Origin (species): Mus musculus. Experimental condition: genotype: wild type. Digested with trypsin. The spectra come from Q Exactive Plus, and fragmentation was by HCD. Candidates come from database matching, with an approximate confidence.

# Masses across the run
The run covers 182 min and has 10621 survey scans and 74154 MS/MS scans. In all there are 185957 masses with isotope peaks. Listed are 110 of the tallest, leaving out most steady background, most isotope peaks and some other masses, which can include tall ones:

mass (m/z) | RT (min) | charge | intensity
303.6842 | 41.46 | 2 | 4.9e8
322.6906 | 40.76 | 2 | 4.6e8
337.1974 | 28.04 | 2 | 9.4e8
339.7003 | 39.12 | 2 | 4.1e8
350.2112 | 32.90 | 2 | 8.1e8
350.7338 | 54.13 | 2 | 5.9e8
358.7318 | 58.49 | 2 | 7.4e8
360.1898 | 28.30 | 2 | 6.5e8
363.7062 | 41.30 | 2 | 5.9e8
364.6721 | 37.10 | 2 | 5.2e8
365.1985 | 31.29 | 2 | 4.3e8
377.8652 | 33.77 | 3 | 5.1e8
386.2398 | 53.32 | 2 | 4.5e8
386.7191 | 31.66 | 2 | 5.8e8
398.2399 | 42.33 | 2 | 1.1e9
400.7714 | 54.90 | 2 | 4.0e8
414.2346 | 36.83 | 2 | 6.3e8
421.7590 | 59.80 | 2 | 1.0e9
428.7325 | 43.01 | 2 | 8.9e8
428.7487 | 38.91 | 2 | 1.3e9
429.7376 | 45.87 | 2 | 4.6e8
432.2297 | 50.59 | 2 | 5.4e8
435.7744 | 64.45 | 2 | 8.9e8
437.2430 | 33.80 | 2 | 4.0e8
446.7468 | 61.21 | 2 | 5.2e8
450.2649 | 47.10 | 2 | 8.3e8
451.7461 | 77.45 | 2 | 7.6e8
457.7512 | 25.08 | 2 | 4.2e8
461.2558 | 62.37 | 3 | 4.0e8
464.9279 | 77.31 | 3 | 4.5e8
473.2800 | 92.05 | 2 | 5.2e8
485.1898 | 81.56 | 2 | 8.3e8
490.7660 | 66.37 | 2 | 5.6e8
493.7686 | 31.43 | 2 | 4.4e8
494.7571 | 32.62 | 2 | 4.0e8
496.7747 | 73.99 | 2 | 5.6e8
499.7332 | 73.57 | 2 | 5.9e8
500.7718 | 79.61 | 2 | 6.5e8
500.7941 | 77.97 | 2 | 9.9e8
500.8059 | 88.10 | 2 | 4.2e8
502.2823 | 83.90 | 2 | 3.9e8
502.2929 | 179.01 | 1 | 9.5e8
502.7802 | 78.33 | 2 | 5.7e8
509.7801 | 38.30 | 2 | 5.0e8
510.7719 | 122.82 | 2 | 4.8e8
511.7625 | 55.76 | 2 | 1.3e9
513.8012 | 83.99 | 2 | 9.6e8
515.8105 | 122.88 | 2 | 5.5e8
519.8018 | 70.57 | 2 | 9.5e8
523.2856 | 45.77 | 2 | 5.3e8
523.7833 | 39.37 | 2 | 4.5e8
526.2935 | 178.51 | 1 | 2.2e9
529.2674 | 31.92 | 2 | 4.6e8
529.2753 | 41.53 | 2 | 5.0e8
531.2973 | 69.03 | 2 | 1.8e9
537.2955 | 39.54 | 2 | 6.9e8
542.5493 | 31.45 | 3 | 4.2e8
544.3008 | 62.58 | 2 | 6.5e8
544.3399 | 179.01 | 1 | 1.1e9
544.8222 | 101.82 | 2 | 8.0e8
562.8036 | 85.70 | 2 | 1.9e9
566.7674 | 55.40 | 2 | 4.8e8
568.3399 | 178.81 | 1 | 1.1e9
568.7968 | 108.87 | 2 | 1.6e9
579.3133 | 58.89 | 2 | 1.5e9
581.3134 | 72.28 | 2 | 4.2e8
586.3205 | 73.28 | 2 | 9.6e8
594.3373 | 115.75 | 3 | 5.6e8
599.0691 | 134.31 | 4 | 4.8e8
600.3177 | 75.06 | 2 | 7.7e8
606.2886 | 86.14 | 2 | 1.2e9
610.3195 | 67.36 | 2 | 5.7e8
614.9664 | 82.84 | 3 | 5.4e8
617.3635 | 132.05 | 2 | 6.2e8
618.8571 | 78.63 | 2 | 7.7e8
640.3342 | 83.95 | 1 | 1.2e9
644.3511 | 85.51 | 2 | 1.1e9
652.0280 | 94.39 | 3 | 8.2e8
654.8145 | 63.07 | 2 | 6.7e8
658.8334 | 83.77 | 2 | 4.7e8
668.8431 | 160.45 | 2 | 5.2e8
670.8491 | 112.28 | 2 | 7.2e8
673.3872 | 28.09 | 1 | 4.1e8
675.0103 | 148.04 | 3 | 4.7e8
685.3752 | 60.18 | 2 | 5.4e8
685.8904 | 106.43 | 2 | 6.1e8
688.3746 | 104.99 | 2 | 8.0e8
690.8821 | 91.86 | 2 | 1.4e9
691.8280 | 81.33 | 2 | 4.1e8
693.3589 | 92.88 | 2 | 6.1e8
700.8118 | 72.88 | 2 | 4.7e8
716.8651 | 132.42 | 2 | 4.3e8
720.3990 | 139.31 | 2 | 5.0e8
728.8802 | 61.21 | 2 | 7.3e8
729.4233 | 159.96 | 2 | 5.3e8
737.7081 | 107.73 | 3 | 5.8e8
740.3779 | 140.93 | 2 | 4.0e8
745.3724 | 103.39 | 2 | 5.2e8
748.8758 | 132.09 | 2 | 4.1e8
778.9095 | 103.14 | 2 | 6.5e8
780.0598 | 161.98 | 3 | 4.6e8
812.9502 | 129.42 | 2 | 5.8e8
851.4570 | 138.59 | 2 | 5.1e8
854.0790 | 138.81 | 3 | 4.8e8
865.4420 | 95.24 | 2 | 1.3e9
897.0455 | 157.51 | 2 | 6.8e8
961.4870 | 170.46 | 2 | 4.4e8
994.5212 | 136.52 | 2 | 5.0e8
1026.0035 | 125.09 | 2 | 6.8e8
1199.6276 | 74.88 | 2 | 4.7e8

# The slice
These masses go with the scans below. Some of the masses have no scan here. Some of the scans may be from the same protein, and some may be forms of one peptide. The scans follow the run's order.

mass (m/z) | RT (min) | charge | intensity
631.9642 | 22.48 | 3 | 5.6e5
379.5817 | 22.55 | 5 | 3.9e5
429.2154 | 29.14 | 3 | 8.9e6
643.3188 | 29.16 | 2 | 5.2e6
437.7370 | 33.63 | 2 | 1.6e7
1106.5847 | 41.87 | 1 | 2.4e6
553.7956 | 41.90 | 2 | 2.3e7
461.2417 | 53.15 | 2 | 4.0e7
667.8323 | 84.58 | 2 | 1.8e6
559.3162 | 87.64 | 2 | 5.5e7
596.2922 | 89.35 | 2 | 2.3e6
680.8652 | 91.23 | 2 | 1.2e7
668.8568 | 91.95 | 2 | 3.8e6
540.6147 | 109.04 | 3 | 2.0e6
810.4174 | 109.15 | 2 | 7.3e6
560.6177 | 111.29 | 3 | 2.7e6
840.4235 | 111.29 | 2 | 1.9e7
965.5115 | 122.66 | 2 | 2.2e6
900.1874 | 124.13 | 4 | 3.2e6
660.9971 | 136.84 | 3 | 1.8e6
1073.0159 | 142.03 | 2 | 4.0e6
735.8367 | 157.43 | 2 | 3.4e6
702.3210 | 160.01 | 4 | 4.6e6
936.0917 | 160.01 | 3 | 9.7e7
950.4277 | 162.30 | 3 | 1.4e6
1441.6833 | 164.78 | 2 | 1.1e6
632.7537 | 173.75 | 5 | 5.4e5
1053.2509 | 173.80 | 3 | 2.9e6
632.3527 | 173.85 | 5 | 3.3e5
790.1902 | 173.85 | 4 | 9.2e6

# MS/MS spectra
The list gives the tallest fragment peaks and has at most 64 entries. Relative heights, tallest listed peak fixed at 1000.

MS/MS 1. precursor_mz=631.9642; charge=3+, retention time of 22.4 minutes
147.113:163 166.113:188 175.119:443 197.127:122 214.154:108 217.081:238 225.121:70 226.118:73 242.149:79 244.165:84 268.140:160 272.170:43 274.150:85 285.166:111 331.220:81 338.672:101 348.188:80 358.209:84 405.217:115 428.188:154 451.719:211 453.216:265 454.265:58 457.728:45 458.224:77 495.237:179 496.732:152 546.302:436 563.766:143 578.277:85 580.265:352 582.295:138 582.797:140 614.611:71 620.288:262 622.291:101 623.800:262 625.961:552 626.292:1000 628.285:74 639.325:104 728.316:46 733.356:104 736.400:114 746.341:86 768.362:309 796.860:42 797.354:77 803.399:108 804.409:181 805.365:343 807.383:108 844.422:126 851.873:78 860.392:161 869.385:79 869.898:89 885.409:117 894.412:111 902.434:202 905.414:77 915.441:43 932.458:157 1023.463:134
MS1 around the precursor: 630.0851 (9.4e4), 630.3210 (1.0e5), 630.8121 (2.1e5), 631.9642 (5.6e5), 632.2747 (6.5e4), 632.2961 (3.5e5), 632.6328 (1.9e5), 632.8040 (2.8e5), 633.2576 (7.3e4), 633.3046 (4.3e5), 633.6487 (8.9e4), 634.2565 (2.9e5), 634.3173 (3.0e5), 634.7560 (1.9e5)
Potential peptides: {"QRPQEEHSPEESERR": "99%"}
Ions assigned:
mz,ion
626.29,p-NH3³⁺
625.96,p-H2O³⁺
175.12,y1
768.36,b6
453.22,b7²⁺
217.08,int. ES
451.72,y7²⁺
902.43,y7
166.11,y2²⁺
495.24,y8²⁺
860.39,b14²⁺
268.14,b2-NH3
496.73,b8²⁺
563.77,y9²⁺
885.41,y7-NH3
285.17,b2
639.33,b5
622.29,b5-NH3
338.67,y5²⁺
274.15,y4²⁺
331.22,y2
851.87,b14-NH3²⁺
905.41,b7
628.29,y10²⁺
226.12,int. PQ
728.32,int. PEESER
796.86,y13-NH3²⁺
Likely co-fragmented peptide: QLESTQTESNK (2+), giving y1 147.11, b2 242.15, y3 348.19, b4 458.22, y5 578.28, y7 807.38, y8 894.41, y9 1023.46

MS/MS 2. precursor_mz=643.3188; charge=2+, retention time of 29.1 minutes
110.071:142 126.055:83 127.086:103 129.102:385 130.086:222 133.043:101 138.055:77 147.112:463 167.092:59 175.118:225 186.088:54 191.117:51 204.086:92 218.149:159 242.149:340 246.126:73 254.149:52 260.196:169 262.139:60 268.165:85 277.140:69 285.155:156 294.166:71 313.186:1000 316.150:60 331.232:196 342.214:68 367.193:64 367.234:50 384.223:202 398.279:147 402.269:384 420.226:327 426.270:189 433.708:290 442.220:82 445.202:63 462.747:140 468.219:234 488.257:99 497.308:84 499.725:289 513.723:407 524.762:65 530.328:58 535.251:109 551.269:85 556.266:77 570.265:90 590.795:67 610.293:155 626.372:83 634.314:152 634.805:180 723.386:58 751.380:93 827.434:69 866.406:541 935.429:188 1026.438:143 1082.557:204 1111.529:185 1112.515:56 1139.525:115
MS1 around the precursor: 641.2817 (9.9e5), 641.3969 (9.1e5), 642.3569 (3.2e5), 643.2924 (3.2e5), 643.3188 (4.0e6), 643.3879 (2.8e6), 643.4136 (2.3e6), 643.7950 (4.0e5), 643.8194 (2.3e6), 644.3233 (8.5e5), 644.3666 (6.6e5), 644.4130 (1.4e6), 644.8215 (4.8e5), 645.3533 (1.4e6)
Potential peptides: {"HRQETVDC[Carbamidomethyl]LK": "99%"}
Ions assigned:
mz,ion
866.41,b7
147.11,y1
513.72,b8²⁺
129.10,y1-H2O
420.23,y3
433.71,b7²⁺
130.09,y1-NH3
1111.53,a9
634.81,p-NH3²⁺
260.20,y2
634.31,y5
1026.44,b8
110.07,Imm-H
1139.53,b9
535.25,y4
133.04,Imm-C(cam)
751.38,b6
570.27,b9²⁺
551.27,b4
294.17,b2
277.14,b2-NH3
367.19,b6-H2O²⁺
316.15,int. TVD
723.39,a6

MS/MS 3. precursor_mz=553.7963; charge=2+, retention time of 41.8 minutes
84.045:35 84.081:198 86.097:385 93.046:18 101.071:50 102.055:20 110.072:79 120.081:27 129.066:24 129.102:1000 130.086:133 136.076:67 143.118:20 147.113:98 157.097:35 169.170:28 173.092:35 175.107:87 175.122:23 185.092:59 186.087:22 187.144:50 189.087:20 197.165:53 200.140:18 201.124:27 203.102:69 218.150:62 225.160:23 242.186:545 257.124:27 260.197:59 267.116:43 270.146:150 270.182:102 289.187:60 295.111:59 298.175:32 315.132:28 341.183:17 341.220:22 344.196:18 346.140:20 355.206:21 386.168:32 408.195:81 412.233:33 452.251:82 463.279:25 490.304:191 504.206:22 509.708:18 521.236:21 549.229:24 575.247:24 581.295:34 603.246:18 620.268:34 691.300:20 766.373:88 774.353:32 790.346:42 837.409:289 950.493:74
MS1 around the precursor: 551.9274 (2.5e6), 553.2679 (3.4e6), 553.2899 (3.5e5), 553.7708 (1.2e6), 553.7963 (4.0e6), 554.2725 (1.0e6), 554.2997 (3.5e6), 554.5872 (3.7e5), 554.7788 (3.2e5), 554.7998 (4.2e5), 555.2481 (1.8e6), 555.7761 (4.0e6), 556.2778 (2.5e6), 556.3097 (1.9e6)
Potential peptides: {"[Carbamidomethyl]-VLAGQEYAAK": "90%"}
Ions assigned:
mz,ion
129.10,a1
242.19,a2
86.10,Imm-L/I
837.41,y8
84.08,Imm-K-NH3
130.09,y1-NH3
270.18,b2
147.11,y1
766.37,y7
452.25,y4
950.49,y9
136.08,Imm-Y
218.15,y2
289.19,y3
101.07,Imm-Q
157.10,b1
84.05,Imm-E-H2O
581.30,y5
386.17,int. AGQE
315.13,int. GQE
201.12,y2-NH3
257.12,int. AGQ
129.07,int. AG
341.22,b3
186.09,int. GQ
102.06,Imm-E
200.14,y2-H2O

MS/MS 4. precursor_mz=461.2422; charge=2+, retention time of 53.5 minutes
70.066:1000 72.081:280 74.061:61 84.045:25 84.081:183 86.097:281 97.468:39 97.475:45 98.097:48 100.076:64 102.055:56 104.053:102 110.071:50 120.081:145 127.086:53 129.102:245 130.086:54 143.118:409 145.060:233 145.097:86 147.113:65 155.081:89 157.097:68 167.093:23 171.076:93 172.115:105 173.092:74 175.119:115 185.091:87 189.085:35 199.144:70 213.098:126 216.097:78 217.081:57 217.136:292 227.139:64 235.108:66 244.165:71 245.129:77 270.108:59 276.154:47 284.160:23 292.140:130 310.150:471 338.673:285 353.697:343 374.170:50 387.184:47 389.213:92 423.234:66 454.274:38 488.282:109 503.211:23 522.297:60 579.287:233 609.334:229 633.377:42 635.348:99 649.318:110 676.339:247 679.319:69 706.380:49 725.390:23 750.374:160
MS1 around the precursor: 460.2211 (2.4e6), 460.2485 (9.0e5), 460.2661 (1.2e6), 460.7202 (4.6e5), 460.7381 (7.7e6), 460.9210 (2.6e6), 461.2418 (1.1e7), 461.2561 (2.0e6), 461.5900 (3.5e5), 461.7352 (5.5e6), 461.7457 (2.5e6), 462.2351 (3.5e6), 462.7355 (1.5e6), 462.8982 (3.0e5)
Potential peptides: {"SGAPSVLPH[Carbamidomethyl]": "90%"}
Ions assigned:
mz,ion
70.07,Imm-P
310.15,y2
353.70,y6²⁺
86.10,Imm-L/I
72.08,Imm-V
145.06,b2
609.33,y5
292.14,y2-H2O
213.10,y1
389.21,y7²⁺
185.09,int. PS
216.10,b3
157.10,int. PS-CO
423.23,y3
522.30,y4
110.07,Imm-H
706.38,y6
284.16,int. PSV

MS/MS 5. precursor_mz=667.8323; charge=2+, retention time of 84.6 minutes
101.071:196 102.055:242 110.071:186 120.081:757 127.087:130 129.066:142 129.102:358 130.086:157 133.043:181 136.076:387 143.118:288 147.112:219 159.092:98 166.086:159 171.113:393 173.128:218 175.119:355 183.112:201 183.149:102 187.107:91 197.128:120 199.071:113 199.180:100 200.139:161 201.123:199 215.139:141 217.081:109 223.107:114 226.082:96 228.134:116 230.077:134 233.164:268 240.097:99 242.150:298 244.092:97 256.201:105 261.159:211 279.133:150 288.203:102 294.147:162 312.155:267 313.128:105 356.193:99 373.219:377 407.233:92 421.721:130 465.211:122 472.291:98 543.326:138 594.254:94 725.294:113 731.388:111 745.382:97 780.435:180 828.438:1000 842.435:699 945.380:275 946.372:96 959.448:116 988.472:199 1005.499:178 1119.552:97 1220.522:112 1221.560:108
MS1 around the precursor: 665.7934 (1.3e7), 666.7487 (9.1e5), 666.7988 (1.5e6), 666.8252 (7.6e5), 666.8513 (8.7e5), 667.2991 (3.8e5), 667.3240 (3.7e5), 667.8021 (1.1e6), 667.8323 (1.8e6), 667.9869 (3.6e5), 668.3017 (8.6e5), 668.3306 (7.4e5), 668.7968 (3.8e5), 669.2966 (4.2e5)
Potential peptides: {"LSEYPNVDELR": "99%"}
Ions assigned:
mz,ion
842.44,y7
136.08,Imm-Y
175.12,y1
312.16,b3-H2O
102.06,Imm-E
173.13,a2
183.11,b2-H2O
988.47,y8-NH3
201.12,b2
1005.50,y8
421.72,y7²⁺
288.20,y2
745.38,y6

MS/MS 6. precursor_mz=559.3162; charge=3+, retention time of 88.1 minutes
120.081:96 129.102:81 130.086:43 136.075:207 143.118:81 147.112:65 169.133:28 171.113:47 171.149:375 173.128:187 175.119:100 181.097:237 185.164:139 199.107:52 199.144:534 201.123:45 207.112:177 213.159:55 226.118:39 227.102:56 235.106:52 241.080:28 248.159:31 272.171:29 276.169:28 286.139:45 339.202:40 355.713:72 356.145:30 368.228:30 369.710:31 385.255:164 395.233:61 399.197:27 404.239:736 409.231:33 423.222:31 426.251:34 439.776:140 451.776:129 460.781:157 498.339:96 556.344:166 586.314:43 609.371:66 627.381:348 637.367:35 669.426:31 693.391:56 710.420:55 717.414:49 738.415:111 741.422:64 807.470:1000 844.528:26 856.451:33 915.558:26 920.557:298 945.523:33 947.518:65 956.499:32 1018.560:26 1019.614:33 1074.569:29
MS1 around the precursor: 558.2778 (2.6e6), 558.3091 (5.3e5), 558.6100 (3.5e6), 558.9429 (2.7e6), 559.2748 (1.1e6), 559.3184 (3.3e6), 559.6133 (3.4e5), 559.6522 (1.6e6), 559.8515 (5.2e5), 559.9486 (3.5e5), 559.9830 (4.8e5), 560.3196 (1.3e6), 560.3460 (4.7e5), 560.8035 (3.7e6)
Potential peptides: {"VLAGQEYAAK[Carbamidomethyl]IINTK": "35%"}
Ions assigned:
mz,ion
136.08,Imm-Y
185.16,a2
129.10,y1-H2O
147.11,y1
213.16,b2
130.09,y1-NH3
248.16,y2
915.56,y8
844.53,y7

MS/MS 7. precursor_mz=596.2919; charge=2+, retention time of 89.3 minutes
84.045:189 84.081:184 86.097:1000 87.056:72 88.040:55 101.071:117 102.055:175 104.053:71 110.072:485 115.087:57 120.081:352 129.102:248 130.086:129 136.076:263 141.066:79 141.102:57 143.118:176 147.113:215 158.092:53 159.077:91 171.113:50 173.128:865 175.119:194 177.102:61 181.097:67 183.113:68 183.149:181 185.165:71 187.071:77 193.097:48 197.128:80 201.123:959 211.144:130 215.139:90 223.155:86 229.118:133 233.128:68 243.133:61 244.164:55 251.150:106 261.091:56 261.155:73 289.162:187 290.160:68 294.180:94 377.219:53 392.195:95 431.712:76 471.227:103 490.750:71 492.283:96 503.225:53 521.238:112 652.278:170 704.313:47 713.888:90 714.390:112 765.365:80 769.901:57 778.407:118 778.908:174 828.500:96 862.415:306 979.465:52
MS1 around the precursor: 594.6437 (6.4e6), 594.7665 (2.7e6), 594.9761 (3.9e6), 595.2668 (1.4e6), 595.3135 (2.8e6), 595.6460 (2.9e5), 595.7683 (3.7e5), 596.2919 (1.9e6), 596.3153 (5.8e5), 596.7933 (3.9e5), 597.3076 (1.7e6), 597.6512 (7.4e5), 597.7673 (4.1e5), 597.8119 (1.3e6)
Potential peptides: {"SLEPLMEMNK": "99%"}
Ions assigned:
mz,ion
86.10,Imm-L/I
201.12,b2
173.13,a2
862.42,y7
129.10,y1-H2O
147.11,y1
84.05,Imm-E-H2O
84.08,Imm-K-NH3
183.15,int. PL-CO
102.06,Imm-E
652.28,y5
211.14,int. PL
130.09,y1-NH3
521.24,y4
471.23,int. EPLM
392.20,y3
215.14,int. LE-CO
765.37,y6
431.71,y7²⁺
261.16,y2
87.06,Imm-N
104.05,Imm-M
183.11,b2-H2O
243.13,int. LE
261.09,int. ME
503.23,y4-H2O

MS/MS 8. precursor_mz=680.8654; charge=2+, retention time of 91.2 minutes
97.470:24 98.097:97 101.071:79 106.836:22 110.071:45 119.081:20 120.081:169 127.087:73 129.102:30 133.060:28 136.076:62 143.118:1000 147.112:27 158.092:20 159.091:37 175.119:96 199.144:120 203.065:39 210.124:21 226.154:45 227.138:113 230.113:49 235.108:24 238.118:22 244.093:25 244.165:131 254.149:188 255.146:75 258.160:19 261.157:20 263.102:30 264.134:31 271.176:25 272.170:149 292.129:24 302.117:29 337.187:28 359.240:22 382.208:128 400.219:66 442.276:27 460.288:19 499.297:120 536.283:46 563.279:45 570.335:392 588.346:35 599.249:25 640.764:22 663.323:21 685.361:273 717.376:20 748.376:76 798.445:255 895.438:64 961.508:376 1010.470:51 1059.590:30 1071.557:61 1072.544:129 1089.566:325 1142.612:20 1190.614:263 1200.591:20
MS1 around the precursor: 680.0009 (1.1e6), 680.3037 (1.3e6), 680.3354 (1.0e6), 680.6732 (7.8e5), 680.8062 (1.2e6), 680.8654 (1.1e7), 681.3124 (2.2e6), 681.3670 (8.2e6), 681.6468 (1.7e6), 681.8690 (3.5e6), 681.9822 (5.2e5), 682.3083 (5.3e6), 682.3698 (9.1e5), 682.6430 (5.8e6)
Potential peptides: {"[Carbamidomethyl]-ITQYLDAGGIPR": "85%"}
Ions assigned:
mz,ion
143.12,a1
570.34,y6
961.51,y9
685.36,y7
1190.61,y11
798.45,y8
254.15,b2-H2O
272.17,y2
244.17,a2
382.21,b3-H2O
499.30,y5
175.12,y1
101.07,Imm-Q
255.15,y2-NH3
400.22,b3
136.08,Imm-Y
230.11,int. TQ
536.28,y10-H2O²⁺
563.28,b4
264.13,int. QY-CO
442.28,y4
244.09,int. DAG
292.13,int. QY
158.09,y1-NH3

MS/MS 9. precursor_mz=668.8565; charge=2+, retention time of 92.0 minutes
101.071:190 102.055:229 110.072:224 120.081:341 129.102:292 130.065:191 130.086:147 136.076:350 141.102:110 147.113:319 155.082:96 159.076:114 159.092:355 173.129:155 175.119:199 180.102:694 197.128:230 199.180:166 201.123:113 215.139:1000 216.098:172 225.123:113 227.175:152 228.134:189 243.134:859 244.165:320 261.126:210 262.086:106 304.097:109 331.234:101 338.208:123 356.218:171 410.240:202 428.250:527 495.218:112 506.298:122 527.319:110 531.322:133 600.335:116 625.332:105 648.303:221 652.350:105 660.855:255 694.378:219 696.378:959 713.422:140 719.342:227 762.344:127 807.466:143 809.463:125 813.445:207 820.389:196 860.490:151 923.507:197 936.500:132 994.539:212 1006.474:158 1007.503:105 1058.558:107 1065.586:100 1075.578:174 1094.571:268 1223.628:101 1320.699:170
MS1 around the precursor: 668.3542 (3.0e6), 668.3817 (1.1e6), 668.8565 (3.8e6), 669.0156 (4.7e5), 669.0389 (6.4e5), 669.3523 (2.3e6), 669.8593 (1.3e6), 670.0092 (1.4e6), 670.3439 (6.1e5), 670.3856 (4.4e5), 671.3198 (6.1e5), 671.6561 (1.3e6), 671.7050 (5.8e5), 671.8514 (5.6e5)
Potential peptides: {"LESAELYAEAIK": "98%"}
Ions assigned:
mz,ion
215.14,a2
243.13,b2
136.08,Imm-Y
147.11,y1
129.10,y1-H2O
1094.57,y10
102.06,Imm-E
694.38,y6
1006.47,b9
130.09,y1-NH3
807.47,y7
936.50,y8
225.12,b2-H2O
1223.63,y11
331.23,y3
Likely co-fragmented peptide: ELLLSQPGTAANIPSHVTR (3+), giving y1 175.12, b3 356.22, y6 696.38, y7 809.46, y8 923.51, y9 994.54, y10 1065.59, y13 1320.70

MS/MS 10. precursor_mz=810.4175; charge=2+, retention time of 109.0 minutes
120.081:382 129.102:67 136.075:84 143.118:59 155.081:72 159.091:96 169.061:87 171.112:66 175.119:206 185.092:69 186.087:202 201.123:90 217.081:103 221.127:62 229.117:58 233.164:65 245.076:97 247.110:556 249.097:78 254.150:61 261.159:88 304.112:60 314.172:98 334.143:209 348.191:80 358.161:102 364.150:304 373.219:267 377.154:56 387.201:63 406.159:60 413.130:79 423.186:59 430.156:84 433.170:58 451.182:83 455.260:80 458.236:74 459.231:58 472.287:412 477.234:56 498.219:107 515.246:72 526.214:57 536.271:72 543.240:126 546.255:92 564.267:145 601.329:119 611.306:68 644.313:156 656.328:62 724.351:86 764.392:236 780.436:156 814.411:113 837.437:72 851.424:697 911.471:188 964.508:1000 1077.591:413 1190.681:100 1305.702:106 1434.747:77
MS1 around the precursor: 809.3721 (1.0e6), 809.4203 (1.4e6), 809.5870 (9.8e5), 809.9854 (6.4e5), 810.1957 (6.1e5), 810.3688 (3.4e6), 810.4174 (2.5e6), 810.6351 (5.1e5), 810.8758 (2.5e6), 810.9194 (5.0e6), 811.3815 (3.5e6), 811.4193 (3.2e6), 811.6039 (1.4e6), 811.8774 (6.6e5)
Potential peptides: {"GQEDLILSYEPVTR": "99%"}
Ions assigned:
mz,ion
964.51,y8
851.42,y7
1077.59,y9
472.29,y4
764.39,y6
175.12,y1
186.09,b2
543.24,b5
601.33,y5
1305.70,y11
217.08,int. ED-CO
358.16,int. EDL
1190.68,y10
245.08,int. ED
201.12,int. LS
169.06,b2-NH3
430.16,b4
136.08,Imm-Y
455.26,y4-NH3
413.13,b4-NH3
1434.75,y12
515.25,a5
656.33,b6
229.12,int. DL
526.21,b5-NH3

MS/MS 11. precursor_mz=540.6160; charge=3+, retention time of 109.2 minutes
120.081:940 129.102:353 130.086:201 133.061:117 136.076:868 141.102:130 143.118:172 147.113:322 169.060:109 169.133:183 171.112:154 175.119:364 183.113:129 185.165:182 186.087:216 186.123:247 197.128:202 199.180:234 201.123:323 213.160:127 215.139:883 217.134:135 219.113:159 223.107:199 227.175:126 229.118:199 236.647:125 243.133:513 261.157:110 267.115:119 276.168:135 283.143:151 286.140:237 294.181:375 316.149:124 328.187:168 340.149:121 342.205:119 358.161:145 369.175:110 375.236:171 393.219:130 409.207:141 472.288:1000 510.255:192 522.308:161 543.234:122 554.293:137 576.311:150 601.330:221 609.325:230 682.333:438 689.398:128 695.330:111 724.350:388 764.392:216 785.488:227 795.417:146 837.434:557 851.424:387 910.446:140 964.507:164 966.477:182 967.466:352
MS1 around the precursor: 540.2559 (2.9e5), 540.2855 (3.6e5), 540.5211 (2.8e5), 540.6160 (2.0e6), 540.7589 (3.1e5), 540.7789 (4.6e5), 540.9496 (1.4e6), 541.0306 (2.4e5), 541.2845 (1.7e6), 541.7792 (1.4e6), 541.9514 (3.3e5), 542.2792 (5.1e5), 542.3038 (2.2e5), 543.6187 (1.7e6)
The same neutral mass as scan 10, in a different charge state and at about the same time. Recurring here: scan 10's b2, y1, y4, y5, y6, y7 and y8.
Potential peptides: {"GQEDLILSYEPVTR": "99%"}
Ions assigned:
mz,ion
472.29,y4
136.08,Imm-Y
851.42,y7
175.12,y1
601.33,y5
186.09,b2
764.39,y6
375.24,y3
964.51,y8
358.16,int. EDL
276.17,y2
236.65,y4²⁺
340.15,int. EDL-H2O
169.06,b2-NH3

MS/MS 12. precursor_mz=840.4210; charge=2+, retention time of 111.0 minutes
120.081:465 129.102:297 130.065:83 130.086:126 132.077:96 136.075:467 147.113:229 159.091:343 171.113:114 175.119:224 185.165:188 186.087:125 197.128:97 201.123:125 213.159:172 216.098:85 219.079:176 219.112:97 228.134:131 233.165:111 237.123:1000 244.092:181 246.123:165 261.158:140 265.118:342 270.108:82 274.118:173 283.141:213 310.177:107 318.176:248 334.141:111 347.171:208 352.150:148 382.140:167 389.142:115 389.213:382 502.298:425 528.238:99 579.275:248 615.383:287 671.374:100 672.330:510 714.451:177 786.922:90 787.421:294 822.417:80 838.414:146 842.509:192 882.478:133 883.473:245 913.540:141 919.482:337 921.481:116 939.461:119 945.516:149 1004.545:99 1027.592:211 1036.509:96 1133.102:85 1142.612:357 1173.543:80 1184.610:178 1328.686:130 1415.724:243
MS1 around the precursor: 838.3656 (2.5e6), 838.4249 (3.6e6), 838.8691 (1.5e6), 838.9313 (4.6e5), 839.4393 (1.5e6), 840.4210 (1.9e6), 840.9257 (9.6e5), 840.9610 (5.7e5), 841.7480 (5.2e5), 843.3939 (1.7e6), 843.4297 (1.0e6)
Potential peptides: {"TYSWDNAQVILAGNK": "99%"}
Ions assigned:
mz,ion
237.12,a2
136.08,Imm-Y
502.30,y5
389.21,y4
1142.61,y11
159.09,Imm-W
265.12,b2
129.10,y1-H2O
615.38,y6
318.18,y3
1415.72,y13
147.11,y1
1027.59,y10
842.51,y8
185.17,int. VI-CO
714.45,y7
274.12,int. SW
213.16,int. VI
246.12,int. SW-CO
352.15,b3
913.54,y9
261.16,y2
228.13,int. QV
1328.69,y12
130.09,y1-NH3
186.09,int. NA
389.14,int. SWD
334.14,b3-H2O

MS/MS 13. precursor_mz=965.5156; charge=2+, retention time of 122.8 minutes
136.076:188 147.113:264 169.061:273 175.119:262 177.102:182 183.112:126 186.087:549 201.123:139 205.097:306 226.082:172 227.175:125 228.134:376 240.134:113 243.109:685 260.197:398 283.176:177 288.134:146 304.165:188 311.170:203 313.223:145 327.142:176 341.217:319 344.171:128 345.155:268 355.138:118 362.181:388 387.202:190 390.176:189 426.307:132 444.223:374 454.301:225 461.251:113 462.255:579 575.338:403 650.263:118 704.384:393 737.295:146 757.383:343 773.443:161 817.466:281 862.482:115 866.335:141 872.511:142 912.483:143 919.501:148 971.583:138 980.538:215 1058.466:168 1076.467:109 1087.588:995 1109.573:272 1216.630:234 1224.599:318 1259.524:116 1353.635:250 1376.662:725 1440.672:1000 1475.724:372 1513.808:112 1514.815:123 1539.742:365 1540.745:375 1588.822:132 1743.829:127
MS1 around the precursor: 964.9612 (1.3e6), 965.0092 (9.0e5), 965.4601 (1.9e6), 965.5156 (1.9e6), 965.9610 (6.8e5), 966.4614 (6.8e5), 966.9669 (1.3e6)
Potential peptides: unidentified

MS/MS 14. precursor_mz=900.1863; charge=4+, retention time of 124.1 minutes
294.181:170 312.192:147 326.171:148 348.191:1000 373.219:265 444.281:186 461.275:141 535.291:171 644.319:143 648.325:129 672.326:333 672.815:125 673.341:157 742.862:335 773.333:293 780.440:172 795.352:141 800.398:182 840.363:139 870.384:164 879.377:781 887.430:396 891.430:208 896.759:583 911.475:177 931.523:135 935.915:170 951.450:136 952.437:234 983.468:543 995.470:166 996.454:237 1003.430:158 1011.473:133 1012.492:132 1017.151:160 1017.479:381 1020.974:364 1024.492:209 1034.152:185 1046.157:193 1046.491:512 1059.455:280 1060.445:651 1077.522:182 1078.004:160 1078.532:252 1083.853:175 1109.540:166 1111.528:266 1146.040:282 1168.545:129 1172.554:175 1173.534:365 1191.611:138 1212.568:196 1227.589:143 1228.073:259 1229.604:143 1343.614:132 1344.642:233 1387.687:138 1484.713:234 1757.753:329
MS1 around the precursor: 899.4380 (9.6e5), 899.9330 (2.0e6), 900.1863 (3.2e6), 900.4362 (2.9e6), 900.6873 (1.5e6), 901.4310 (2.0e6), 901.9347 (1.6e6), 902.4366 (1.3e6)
Potential peptides: {"SFLLSTPYPHYHLGLLPDSDMTSHSQHSTATR with an M+1 precursor": "99%"}
Ions assigned:
mz,ion
348.19,b3
879.38,y16²⁺
896.76,y24³⁺
983.47,y26³⁺
1046.49,y28³⁺+i
887.43,y8
1017.48,y27³⁺+i
1020.97,y19²⁺
1757.75,y16
773.33,y14²⁺
1146.04,y21²⁺
1111.53,y10
1344.64,y24²⁺
1024.49,y9
1212.57,y11
1046.16,y28³⁺
1077.52,y20²⁺
800.40,y7
911.48,b16-H2O²⁺
1083.85,y29³⁺
535.29,y5
935.92,y17²⁺
870.38,y16-H2O²⁺
1017.15,y27³⁺
326.17,int. LPD
1227.59,y22²⁺
461.28,b4
1343.61,y12
648.33,int. PHYHL

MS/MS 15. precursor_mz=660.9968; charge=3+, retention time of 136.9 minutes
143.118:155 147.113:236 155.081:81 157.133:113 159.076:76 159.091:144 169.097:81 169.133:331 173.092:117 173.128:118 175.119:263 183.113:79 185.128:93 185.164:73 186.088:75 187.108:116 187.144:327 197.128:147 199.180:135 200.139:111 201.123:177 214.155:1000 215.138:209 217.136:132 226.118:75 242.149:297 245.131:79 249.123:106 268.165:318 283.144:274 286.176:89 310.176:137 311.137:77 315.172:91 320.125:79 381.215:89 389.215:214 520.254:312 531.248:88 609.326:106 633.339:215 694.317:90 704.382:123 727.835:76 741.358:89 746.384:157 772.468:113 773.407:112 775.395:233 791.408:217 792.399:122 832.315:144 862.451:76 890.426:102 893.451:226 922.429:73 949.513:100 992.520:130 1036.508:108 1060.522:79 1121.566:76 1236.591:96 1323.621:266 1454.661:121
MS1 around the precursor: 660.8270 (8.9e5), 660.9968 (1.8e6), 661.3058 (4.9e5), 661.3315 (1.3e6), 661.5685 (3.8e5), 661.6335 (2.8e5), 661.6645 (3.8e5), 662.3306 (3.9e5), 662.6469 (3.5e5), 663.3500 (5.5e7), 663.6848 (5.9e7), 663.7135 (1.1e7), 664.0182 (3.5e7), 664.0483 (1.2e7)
Potential peptides: unknown
Part of the spectrum fits: YFDSFGDLSSASAIMGNAK (3+), giving y1 147.11, b2 311.14, y4 389.22, y5 520.25, y6 633.34, y8 791.41, b7 832.32, y9 862.45, y11 1036.51

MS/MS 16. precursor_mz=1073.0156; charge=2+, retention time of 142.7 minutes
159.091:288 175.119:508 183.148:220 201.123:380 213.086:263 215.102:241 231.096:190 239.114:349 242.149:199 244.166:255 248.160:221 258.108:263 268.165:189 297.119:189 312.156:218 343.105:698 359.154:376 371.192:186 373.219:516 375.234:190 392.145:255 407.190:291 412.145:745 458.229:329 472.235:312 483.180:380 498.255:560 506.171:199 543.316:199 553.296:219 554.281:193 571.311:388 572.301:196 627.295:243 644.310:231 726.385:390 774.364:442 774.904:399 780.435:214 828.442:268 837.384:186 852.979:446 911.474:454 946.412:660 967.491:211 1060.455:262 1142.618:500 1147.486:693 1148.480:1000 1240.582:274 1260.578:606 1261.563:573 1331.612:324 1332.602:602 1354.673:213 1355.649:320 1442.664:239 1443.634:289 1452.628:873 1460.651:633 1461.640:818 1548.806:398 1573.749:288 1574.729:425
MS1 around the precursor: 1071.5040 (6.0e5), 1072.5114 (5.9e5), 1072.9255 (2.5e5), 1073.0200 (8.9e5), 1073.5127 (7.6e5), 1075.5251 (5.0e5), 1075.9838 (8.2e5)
Potential peptides: {"VTEQLIEAISN[Deamidated]GDFESYTK": "65%", "VTEQLIEAISNGDFESYTK with an M+1 precursor": "15%"}
Ions assigned (best match):
mz,ion
1148.48,y10
1461.64,y13
946.41,y8
1332.60,y12
1261.56,y11
498.26,y4
774.36,y6
1574.73,y14
571.31,b5
201.12,b2
359.15,int. TEQ
458.23,b4
1443.63,y13-H2O
392.15,int. DFE
627.30,y5
248.16,y2
553.30,b5-H2O
312.16,b3-H2O
543.32,a5
554.28,b5-NH3
371.19,int. EQL

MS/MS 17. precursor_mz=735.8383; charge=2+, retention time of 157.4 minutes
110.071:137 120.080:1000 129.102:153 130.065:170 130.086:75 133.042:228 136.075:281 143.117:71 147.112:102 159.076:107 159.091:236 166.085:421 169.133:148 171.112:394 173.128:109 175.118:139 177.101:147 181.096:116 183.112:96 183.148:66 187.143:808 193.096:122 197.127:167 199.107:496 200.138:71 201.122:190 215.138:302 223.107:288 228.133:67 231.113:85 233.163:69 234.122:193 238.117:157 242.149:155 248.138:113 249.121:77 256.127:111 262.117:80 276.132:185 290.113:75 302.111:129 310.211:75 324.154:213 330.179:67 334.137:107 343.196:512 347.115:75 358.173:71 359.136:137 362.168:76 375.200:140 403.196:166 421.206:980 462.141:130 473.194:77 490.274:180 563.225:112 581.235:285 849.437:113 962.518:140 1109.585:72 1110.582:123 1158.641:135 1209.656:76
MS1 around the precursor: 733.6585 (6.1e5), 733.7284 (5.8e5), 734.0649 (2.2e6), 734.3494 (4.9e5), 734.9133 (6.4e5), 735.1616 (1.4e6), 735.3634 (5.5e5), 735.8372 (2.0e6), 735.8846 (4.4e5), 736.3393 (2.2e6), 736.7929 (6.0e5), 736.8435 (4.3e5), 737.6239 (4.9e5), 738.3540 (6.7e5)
Potential peptides: {"TIQFVDWC[Carbamidomethyl]PTGF": "99%"}
Ions assigned:
mz,ion
120.08,Imm-F
421.21,y4
187.14,a2
343.20,b3
199.11,int. PT
166.09,y1
171.11,int. PT-CO
215.14,b2
223.11,y2
581.24,y5
159.09,Imm-W
133.04,Imm-C(cam)
324.15,y3
276.13,int. QF
197.13,b2-H2O
403.20,y4-H2O
238.12,int. PTG-H2O
242.15,int. IQ
375.20,int. QFV
359.14,int. C[Carbamidomethyl]PT
462.14,int. DWC[Carbamidomethyl]
302.11,int. DW
181.10,int. PT-H2O
248.14,int. QF-CO
563.23,y5-H2O
256.13,int. PTG
159.08,int. TG
362.17,int. FVD
347.12,int. WC[Carbamidomethyl]

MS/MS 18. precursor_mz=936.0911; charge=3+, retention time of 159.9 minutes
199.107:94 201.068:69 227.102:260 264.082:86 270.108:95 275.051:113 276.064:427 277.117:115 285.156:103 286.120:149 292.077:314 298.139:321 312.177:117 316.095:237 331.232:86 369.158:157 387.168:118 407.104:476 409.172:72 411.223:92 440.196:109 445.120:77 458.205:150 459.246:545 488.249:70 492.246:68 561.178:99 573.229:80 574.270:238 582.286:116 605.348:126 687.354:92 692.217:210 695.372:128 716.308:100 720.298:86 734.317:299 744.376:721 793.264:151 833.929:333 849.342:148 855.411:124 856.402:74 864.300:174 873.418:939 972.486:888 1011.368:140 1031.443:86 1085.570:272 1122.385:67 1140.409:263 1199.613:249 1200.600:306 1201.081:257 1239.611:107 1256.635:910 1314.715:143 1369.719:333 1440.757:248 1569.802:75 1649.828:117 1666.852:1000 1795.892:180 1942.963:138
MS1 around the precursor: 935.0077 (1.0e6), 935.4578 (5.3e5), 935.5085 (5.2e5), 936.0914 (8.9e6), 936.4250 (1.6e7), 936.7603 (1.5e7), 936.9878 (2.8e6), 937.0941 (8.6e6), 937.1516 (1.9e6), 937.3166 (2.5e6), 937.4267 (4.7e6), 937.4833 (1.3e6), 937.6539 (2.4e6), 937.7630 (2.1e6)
Potential peptides: {"MC[Carbamidomethyl]DPGMTAFEPEALGNLVEGLDFHR": "99%"}
Ions assigned:
mz,ion
1666.85,y15
873.42,y7
1256.64,y11
972.49,y8
744.38,y6
459.25,y3
407.10,b3
276.06,int. C[Carbamidomethyl]D
1369.72,y12
833.93,y15²⁺
298.14,int. PEA
292.08,b2
1085.57,y9
1140.41,b10
227.10,int. EP
1199.61,y10
1440.76,y13
574.27,y4
692.22,b6
1795.89,y16
864.30,b8
793.26,b7
458.21,int. PGMTA
286.12,int. PGM
1011.37,b9
1942.96,y17
855.41,y7-H2O
387.17,int. PGMT
1649.83,y15-NH3
312.18,y2
582.29,int. PEALGN
277.12,int. FE
1239.61,y11-NH3
285.16,int. LGN
561.18,b5
270.11,int. DPG
199.11,int. EP-CO
411.22,int. PEAL
687.35,y5
264.08,a2
1569.80,y14

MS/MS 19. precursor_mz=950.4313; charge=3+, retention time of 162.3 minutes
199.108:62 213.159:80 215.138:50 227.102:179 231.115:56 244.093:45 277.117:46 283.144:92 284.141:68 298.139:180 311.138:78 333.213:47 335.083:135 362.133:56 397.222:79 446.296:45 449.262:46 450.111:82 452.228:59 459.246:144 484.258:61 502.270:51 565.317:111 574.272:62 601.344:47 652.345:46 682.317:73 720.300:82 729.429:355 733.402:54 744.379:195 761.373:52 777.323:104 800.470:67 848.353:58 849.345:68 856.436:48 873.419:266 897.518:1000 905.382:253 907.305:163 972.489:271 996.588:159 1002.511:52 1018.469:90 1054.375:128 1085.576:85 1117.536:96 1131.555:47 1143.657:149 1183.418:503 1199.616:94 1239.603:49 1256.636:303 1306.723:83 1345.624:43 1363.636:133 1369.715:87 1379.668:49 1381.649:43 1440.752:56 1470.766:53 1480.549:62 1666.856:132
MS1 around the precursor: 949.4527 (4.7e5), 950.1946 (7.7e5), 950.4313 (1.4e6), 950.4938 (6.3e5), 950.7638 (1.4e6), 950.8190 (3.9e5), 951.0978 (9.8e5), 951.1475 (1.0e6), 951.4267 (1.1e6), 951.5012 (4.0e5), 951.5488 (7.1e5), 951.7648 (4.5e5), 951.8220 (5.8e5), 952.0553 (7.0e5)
Against scan 18, the neutral mass is about 43.02 Da heavier. Shared peaks include scan 18's y7, y8, y9, y10, y11, y12, y13 and y15. Shifted by that mass: that scan's b8 to 907.31, b9 to 1054.38, b10 to 1183.42.
Potential peptides: {"[Carbamyl]-MC[Carbamidomethyl]DPGMTAFEPEALGNLVEGLDFHR": "90%"}
Ions assigned:
mz,ion
1183.42,b10
1256.64,y11
972.49,y8
873.42,y7
744.38,y6
298.14,int. PEA
907.31,b8
459.25,y3
335.08,b2
1666.86,y15
1054.38,b9
1199.62,y10
1369.72,y12
1085.58,y9
450.11,b3
1480.55,b13
574.27,y4
1440.75,y13
1239.60,y11-NH3

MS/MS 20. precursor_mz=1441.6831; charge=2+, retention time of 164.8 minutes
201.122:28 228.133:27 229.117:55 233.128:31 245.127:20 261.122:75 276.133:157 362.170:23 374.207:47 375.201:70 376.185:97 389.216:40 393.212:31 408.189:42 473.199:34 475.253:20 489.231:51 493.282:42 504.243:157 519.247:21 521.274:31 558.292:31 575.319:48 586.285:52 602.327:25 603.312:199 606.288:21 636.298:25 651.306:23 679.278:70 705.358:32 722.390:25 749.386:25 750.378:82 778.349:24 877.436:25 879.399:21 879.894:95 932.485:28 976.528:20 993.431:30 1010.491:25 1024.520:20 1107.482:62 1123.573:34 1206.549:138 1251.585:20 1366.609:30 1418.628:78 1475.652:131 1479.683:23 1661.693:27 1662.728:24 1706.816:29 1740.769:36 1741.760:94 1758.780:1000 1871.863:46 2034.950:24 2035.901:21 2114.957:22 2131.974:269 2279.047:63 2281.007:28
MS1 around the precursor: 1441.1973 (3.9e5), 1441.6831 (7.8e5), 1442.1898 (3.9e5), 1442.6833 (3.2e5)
Potential peptides: {"DLFQVFPYIPWGPDVNNTVC[Carbamidomethyl]TNER with an M+1 precursor": "99%"}
Ions assigned:
mz,ion
1758.78,y15
2131.97,y18
603.31,b5
504.24,b4
276.13,int. FQ
1206.55,y10
1475.65,y13
376.19,b3
879.89,y15²⁺
1741.76,y15-NH3
750.38,b6
1418.63,y12
261.12,int. PY
375.20,int. FQV
679.28,y5
2279.05,y19
1107.48,y9
229.12,b2
586.29,b5-NH3
575.32,a5
374.21,int. PYI
1871.86,y16
408.19,int. FPY
389.22,int. LFQ
1740.77,y15-H2O
1123.57,b9
233.13,int. PY-CO
521.27,int. FPYI
993.43,y8
201.12,a2
228.13,int. QV
1010.49,b8
778.35,y6
2114.96,y18-NH3
519.25,y4
879.40,y7
245.13,int. FP

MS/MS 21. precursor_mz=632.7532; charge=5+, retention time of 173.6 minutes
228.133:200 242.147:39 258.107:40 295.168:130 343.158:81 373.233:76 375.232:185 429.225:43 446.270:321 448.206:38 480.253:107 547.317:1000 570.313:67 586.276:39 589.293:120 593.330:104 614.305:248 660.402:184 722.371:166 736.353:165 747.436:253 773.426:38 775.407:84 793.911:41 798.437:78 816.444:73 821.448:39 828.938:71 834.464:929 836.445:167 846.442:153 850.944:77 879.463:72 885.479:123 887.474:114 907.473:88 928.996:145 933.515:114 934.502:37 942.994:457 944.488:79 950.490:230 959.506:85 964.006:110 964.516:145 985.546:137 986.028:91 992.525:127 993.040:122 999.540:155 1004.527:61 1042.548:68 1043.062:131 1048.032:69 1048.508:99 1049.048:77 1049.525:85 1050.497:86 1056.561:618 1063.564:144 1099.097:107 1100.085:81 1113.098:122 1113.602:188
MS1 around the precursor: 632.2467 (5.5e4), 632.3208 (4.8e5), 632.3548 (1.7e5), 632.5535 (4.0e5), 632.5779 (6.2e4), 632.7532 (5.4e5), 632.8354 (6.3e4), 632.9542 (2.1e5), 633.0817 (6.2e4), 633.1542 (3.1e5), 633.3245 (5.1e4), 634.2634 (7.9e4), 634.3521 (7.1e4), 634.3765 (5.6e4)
Potential peptides: {"NLDIERPTYTNLNRLIGQIVSSITASLR with an M+2 precursor": "99%"}
Ions assigned:
mz,ion
547.32,y5
834.46,y8
1056.56,b18²⁺
446.27,y4
747.44,y7
228.13,b2
1113.60,b19²⁺+i
375.23,y3
660.40,y6
964.52,b16²⁺+i
992.53,b17²⁺
1113.10,b19²⁺
933.52,y9
964.01,b16²⁺
907.47,b15²⁺
343.16,b3
850.94,b14²⁺
816.44,y8-H2O
1048.03,b18-NH3²⁺
242.15,int. QI

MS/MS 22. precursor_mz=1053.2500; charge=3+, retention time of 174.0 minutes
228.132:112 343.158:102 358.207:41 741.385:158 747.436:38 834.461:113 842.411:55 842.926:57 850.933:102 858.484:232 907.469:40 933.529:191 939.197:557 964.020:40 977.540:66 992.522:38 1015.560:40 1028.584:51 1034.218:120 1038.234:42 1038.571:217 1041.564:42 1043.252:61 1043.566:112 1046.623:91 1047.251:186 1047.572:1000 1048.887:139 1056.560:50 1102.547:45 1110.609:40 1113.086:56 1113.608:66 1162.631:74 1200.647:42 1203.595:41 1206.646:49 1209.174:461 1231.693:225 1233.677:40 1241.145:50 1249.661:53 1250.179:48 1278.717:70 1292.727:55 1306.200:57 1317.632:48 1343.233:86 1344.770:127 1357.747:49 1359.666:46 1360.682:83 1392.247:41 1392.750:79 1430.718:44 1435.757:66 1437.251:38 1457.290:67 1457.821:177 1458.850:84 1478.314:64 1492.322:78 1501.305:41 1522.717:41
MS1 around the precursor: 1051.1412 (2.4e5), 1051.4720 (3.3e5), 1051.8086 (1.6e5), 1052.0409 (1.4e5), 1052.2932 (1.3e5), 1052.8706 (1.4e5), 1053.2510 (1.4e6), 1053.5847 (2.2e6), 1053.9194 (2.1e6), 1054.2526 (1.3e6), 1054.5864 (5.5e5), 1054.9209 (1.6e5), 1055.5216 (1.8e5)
Potential peptides: {"NLDIERPTYTNLNRLIGQIVSSITASLR": "99%"}
Ions assigned:
mz,ion
1047.57,p-NH3³⁺
939.20,y25³⁺
1209.17,y22²⁺
1231.69,y12
933.53,y9
1047.25,p-H2O³⁺
741.39,b6
1344.77,y13
834.46,y8
228.13,b2
850.93,b14²⁺
343.16,b3
1046.62,y10
1343.23,y24-NH3²⁺
1392.75,b25²⁺+i
1492.32,b27²⁺
1162.63,b20²⁺
1278.72,y23-NH3²⁺
1457.29,y26-NH3²⁺
977.54,y26³⁺
1435.76,b26²⁺
1306.20,b23²⁺
1113.09,b19²⁺
842.41,b14-NH3²⁺
1249.66,b22²⁺
1028.58,y19²⁺
1241.15,b22-NH3²⁺
1056.56,b18²⁺
1317.63,b11
1102.55,b9
1430.72,b12
1200.65,y22-NH3²⁺
358.21,y3-NH3
1203.60,b10
1392.25,b25²⁺
964.02,b16²⁺
907.47,b15²⁺
747.44,y7
992.52,b17²⁺

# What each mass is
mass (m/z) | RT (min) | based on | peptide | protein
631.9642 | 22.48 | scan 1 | QRPQEEHSPEESERR | Mrpl40
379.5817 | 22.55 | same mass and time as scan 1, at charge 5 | QRPQEEHSPEESERR | Mrpl40
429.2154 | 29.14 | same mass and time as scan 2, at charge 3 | HRQETVDC[Carbamidomethyl]LK | Camk2a (or a close relative)
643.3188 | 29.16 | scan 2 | HRQETVDC[Carbamidomethyl]LK | Camk2a (or a close relative)
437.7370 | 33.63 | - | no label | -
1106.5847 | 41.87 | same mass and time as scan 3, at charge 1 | [Carbamidomethyl]-VLAGQEYAAK | Camk2a
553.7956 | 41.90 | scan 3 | [Carbamidomethyl]-VLAGQEYAAK | Camk2a
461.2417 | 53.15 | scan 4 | SGAPSVLPH[Carbamidomethyl] | Camk2a
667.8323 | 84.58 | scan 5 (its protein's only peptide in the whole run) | LSEYPNVDELR | Arhgef12 (rests on one peptide)
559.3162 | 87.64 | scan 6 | VLAGQEYAAK[Carbamidomethyl]IINTK (only a guess) | Camk2a, if the peptide is right
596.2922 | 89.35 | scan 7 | SLEPLMEMNK | Dlg2
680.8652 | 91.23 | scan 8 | [Carbamidomethyl]-ITQYLDAGGIPR | Camk2a
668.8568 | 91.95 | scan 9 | LESAELYAEAIK | Mrpl40
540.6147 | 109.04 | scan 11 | GQEDLILSYEPVTR | Dlg2
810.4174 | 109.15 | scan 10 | GQEDLILSYEPVTR | Dlg2
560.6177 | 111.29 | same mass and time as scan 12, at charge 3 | TYSWDNAQVILAGNK | Rab3c
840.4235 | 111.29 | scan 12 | TYSWDNAQVILAGNK | Rab3c
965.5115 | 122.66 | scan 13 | no label | -
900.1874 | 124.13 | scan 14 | SFLLSTPYPHYHLGLLPDSDMTSHSQHSTATR with an M+1 precursor | Dlg2
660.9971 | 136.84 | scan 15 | no label | -
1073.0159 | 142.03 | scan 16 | VTEQLIEAISN[Deamidated]GDFESYTK (uncertain) | Camk2a, if the peptide is right
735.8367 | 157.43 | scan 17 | TIQFVDWC[Carbamidomethyl]PTGF | Tuba1a (or a close relative)
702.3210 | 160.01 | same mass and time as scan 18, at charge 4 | MC[Carbamidomethyl]DPGMTAFEPEALGNLVEGLDFHR | Camk2a
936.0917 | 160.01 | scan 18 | MC[Carbamidomethyl]DPGMTAFEPEALGNLVEGLDFHR | Camk2a
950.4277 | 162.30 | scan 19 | [Carbamyl]-MC[Carbamidomethyl]DPGMTAFEPEALGNLVEGLDFHR | Camk2a
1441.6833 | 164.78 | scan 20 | DLFQVFPYIPWGPDVNNTVC[Carbamidomethyl]TNER with an M+1 precursor | Rhot1
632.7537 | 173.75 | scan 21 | NLDIERPTYTNLNRLIGQIVSSITASLR with an M+2 precursor | Tuba1a (or a close relative)
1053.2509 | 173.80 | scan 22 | NLDIERPTYTNLNRLIGQIVSSITASLR | Tuba1a (or a close relative)
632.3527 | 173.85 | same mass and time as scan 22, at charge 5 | NLDIERPTYTNLNRLIGQIVSSITASLR | Tuba1a (or a close relative)
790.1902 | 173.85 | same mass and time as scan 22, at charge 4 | NLDIERPTYTNLNRLIGQIVSSITASLR | Tuba1a (or a close relative)

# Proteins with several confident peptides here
- Scans 1 and 9: 2 peptides of Large ribosomal subunit protein mL40 (Mrpl40, Q9Z2Q5). These scans cover residues 100-114 and 152-163 of its 206 residues.
- Scans 2, 3, 4, 8, 18 and 19: 5 peptides of Calcium/calmodulin-dependent protein kinase type II subunit alpha (Camk2a, P11798). These scans cover residues 33-42, 282-291, 372-396, 434-445 and 470-478 of its 478 residues. 1 of the peptides could also come from a close relative. Scans 6 and 16 may belong here too.
- Scans 7, 10, 11 and 14: 3 peptides of Disks large homolog 2 (Dlg2, Q91XM9). These scans cover residues 372-403, 643-656 and 782-791 of its 852 residues.
- Scans 17, 21 and 22: 2 peptides of Tubulin alpha-1A chain (Tuba1a, P68369). These scans cover residues 216-243 and 340-351 of its 451 residues. Each could also come from a close relative.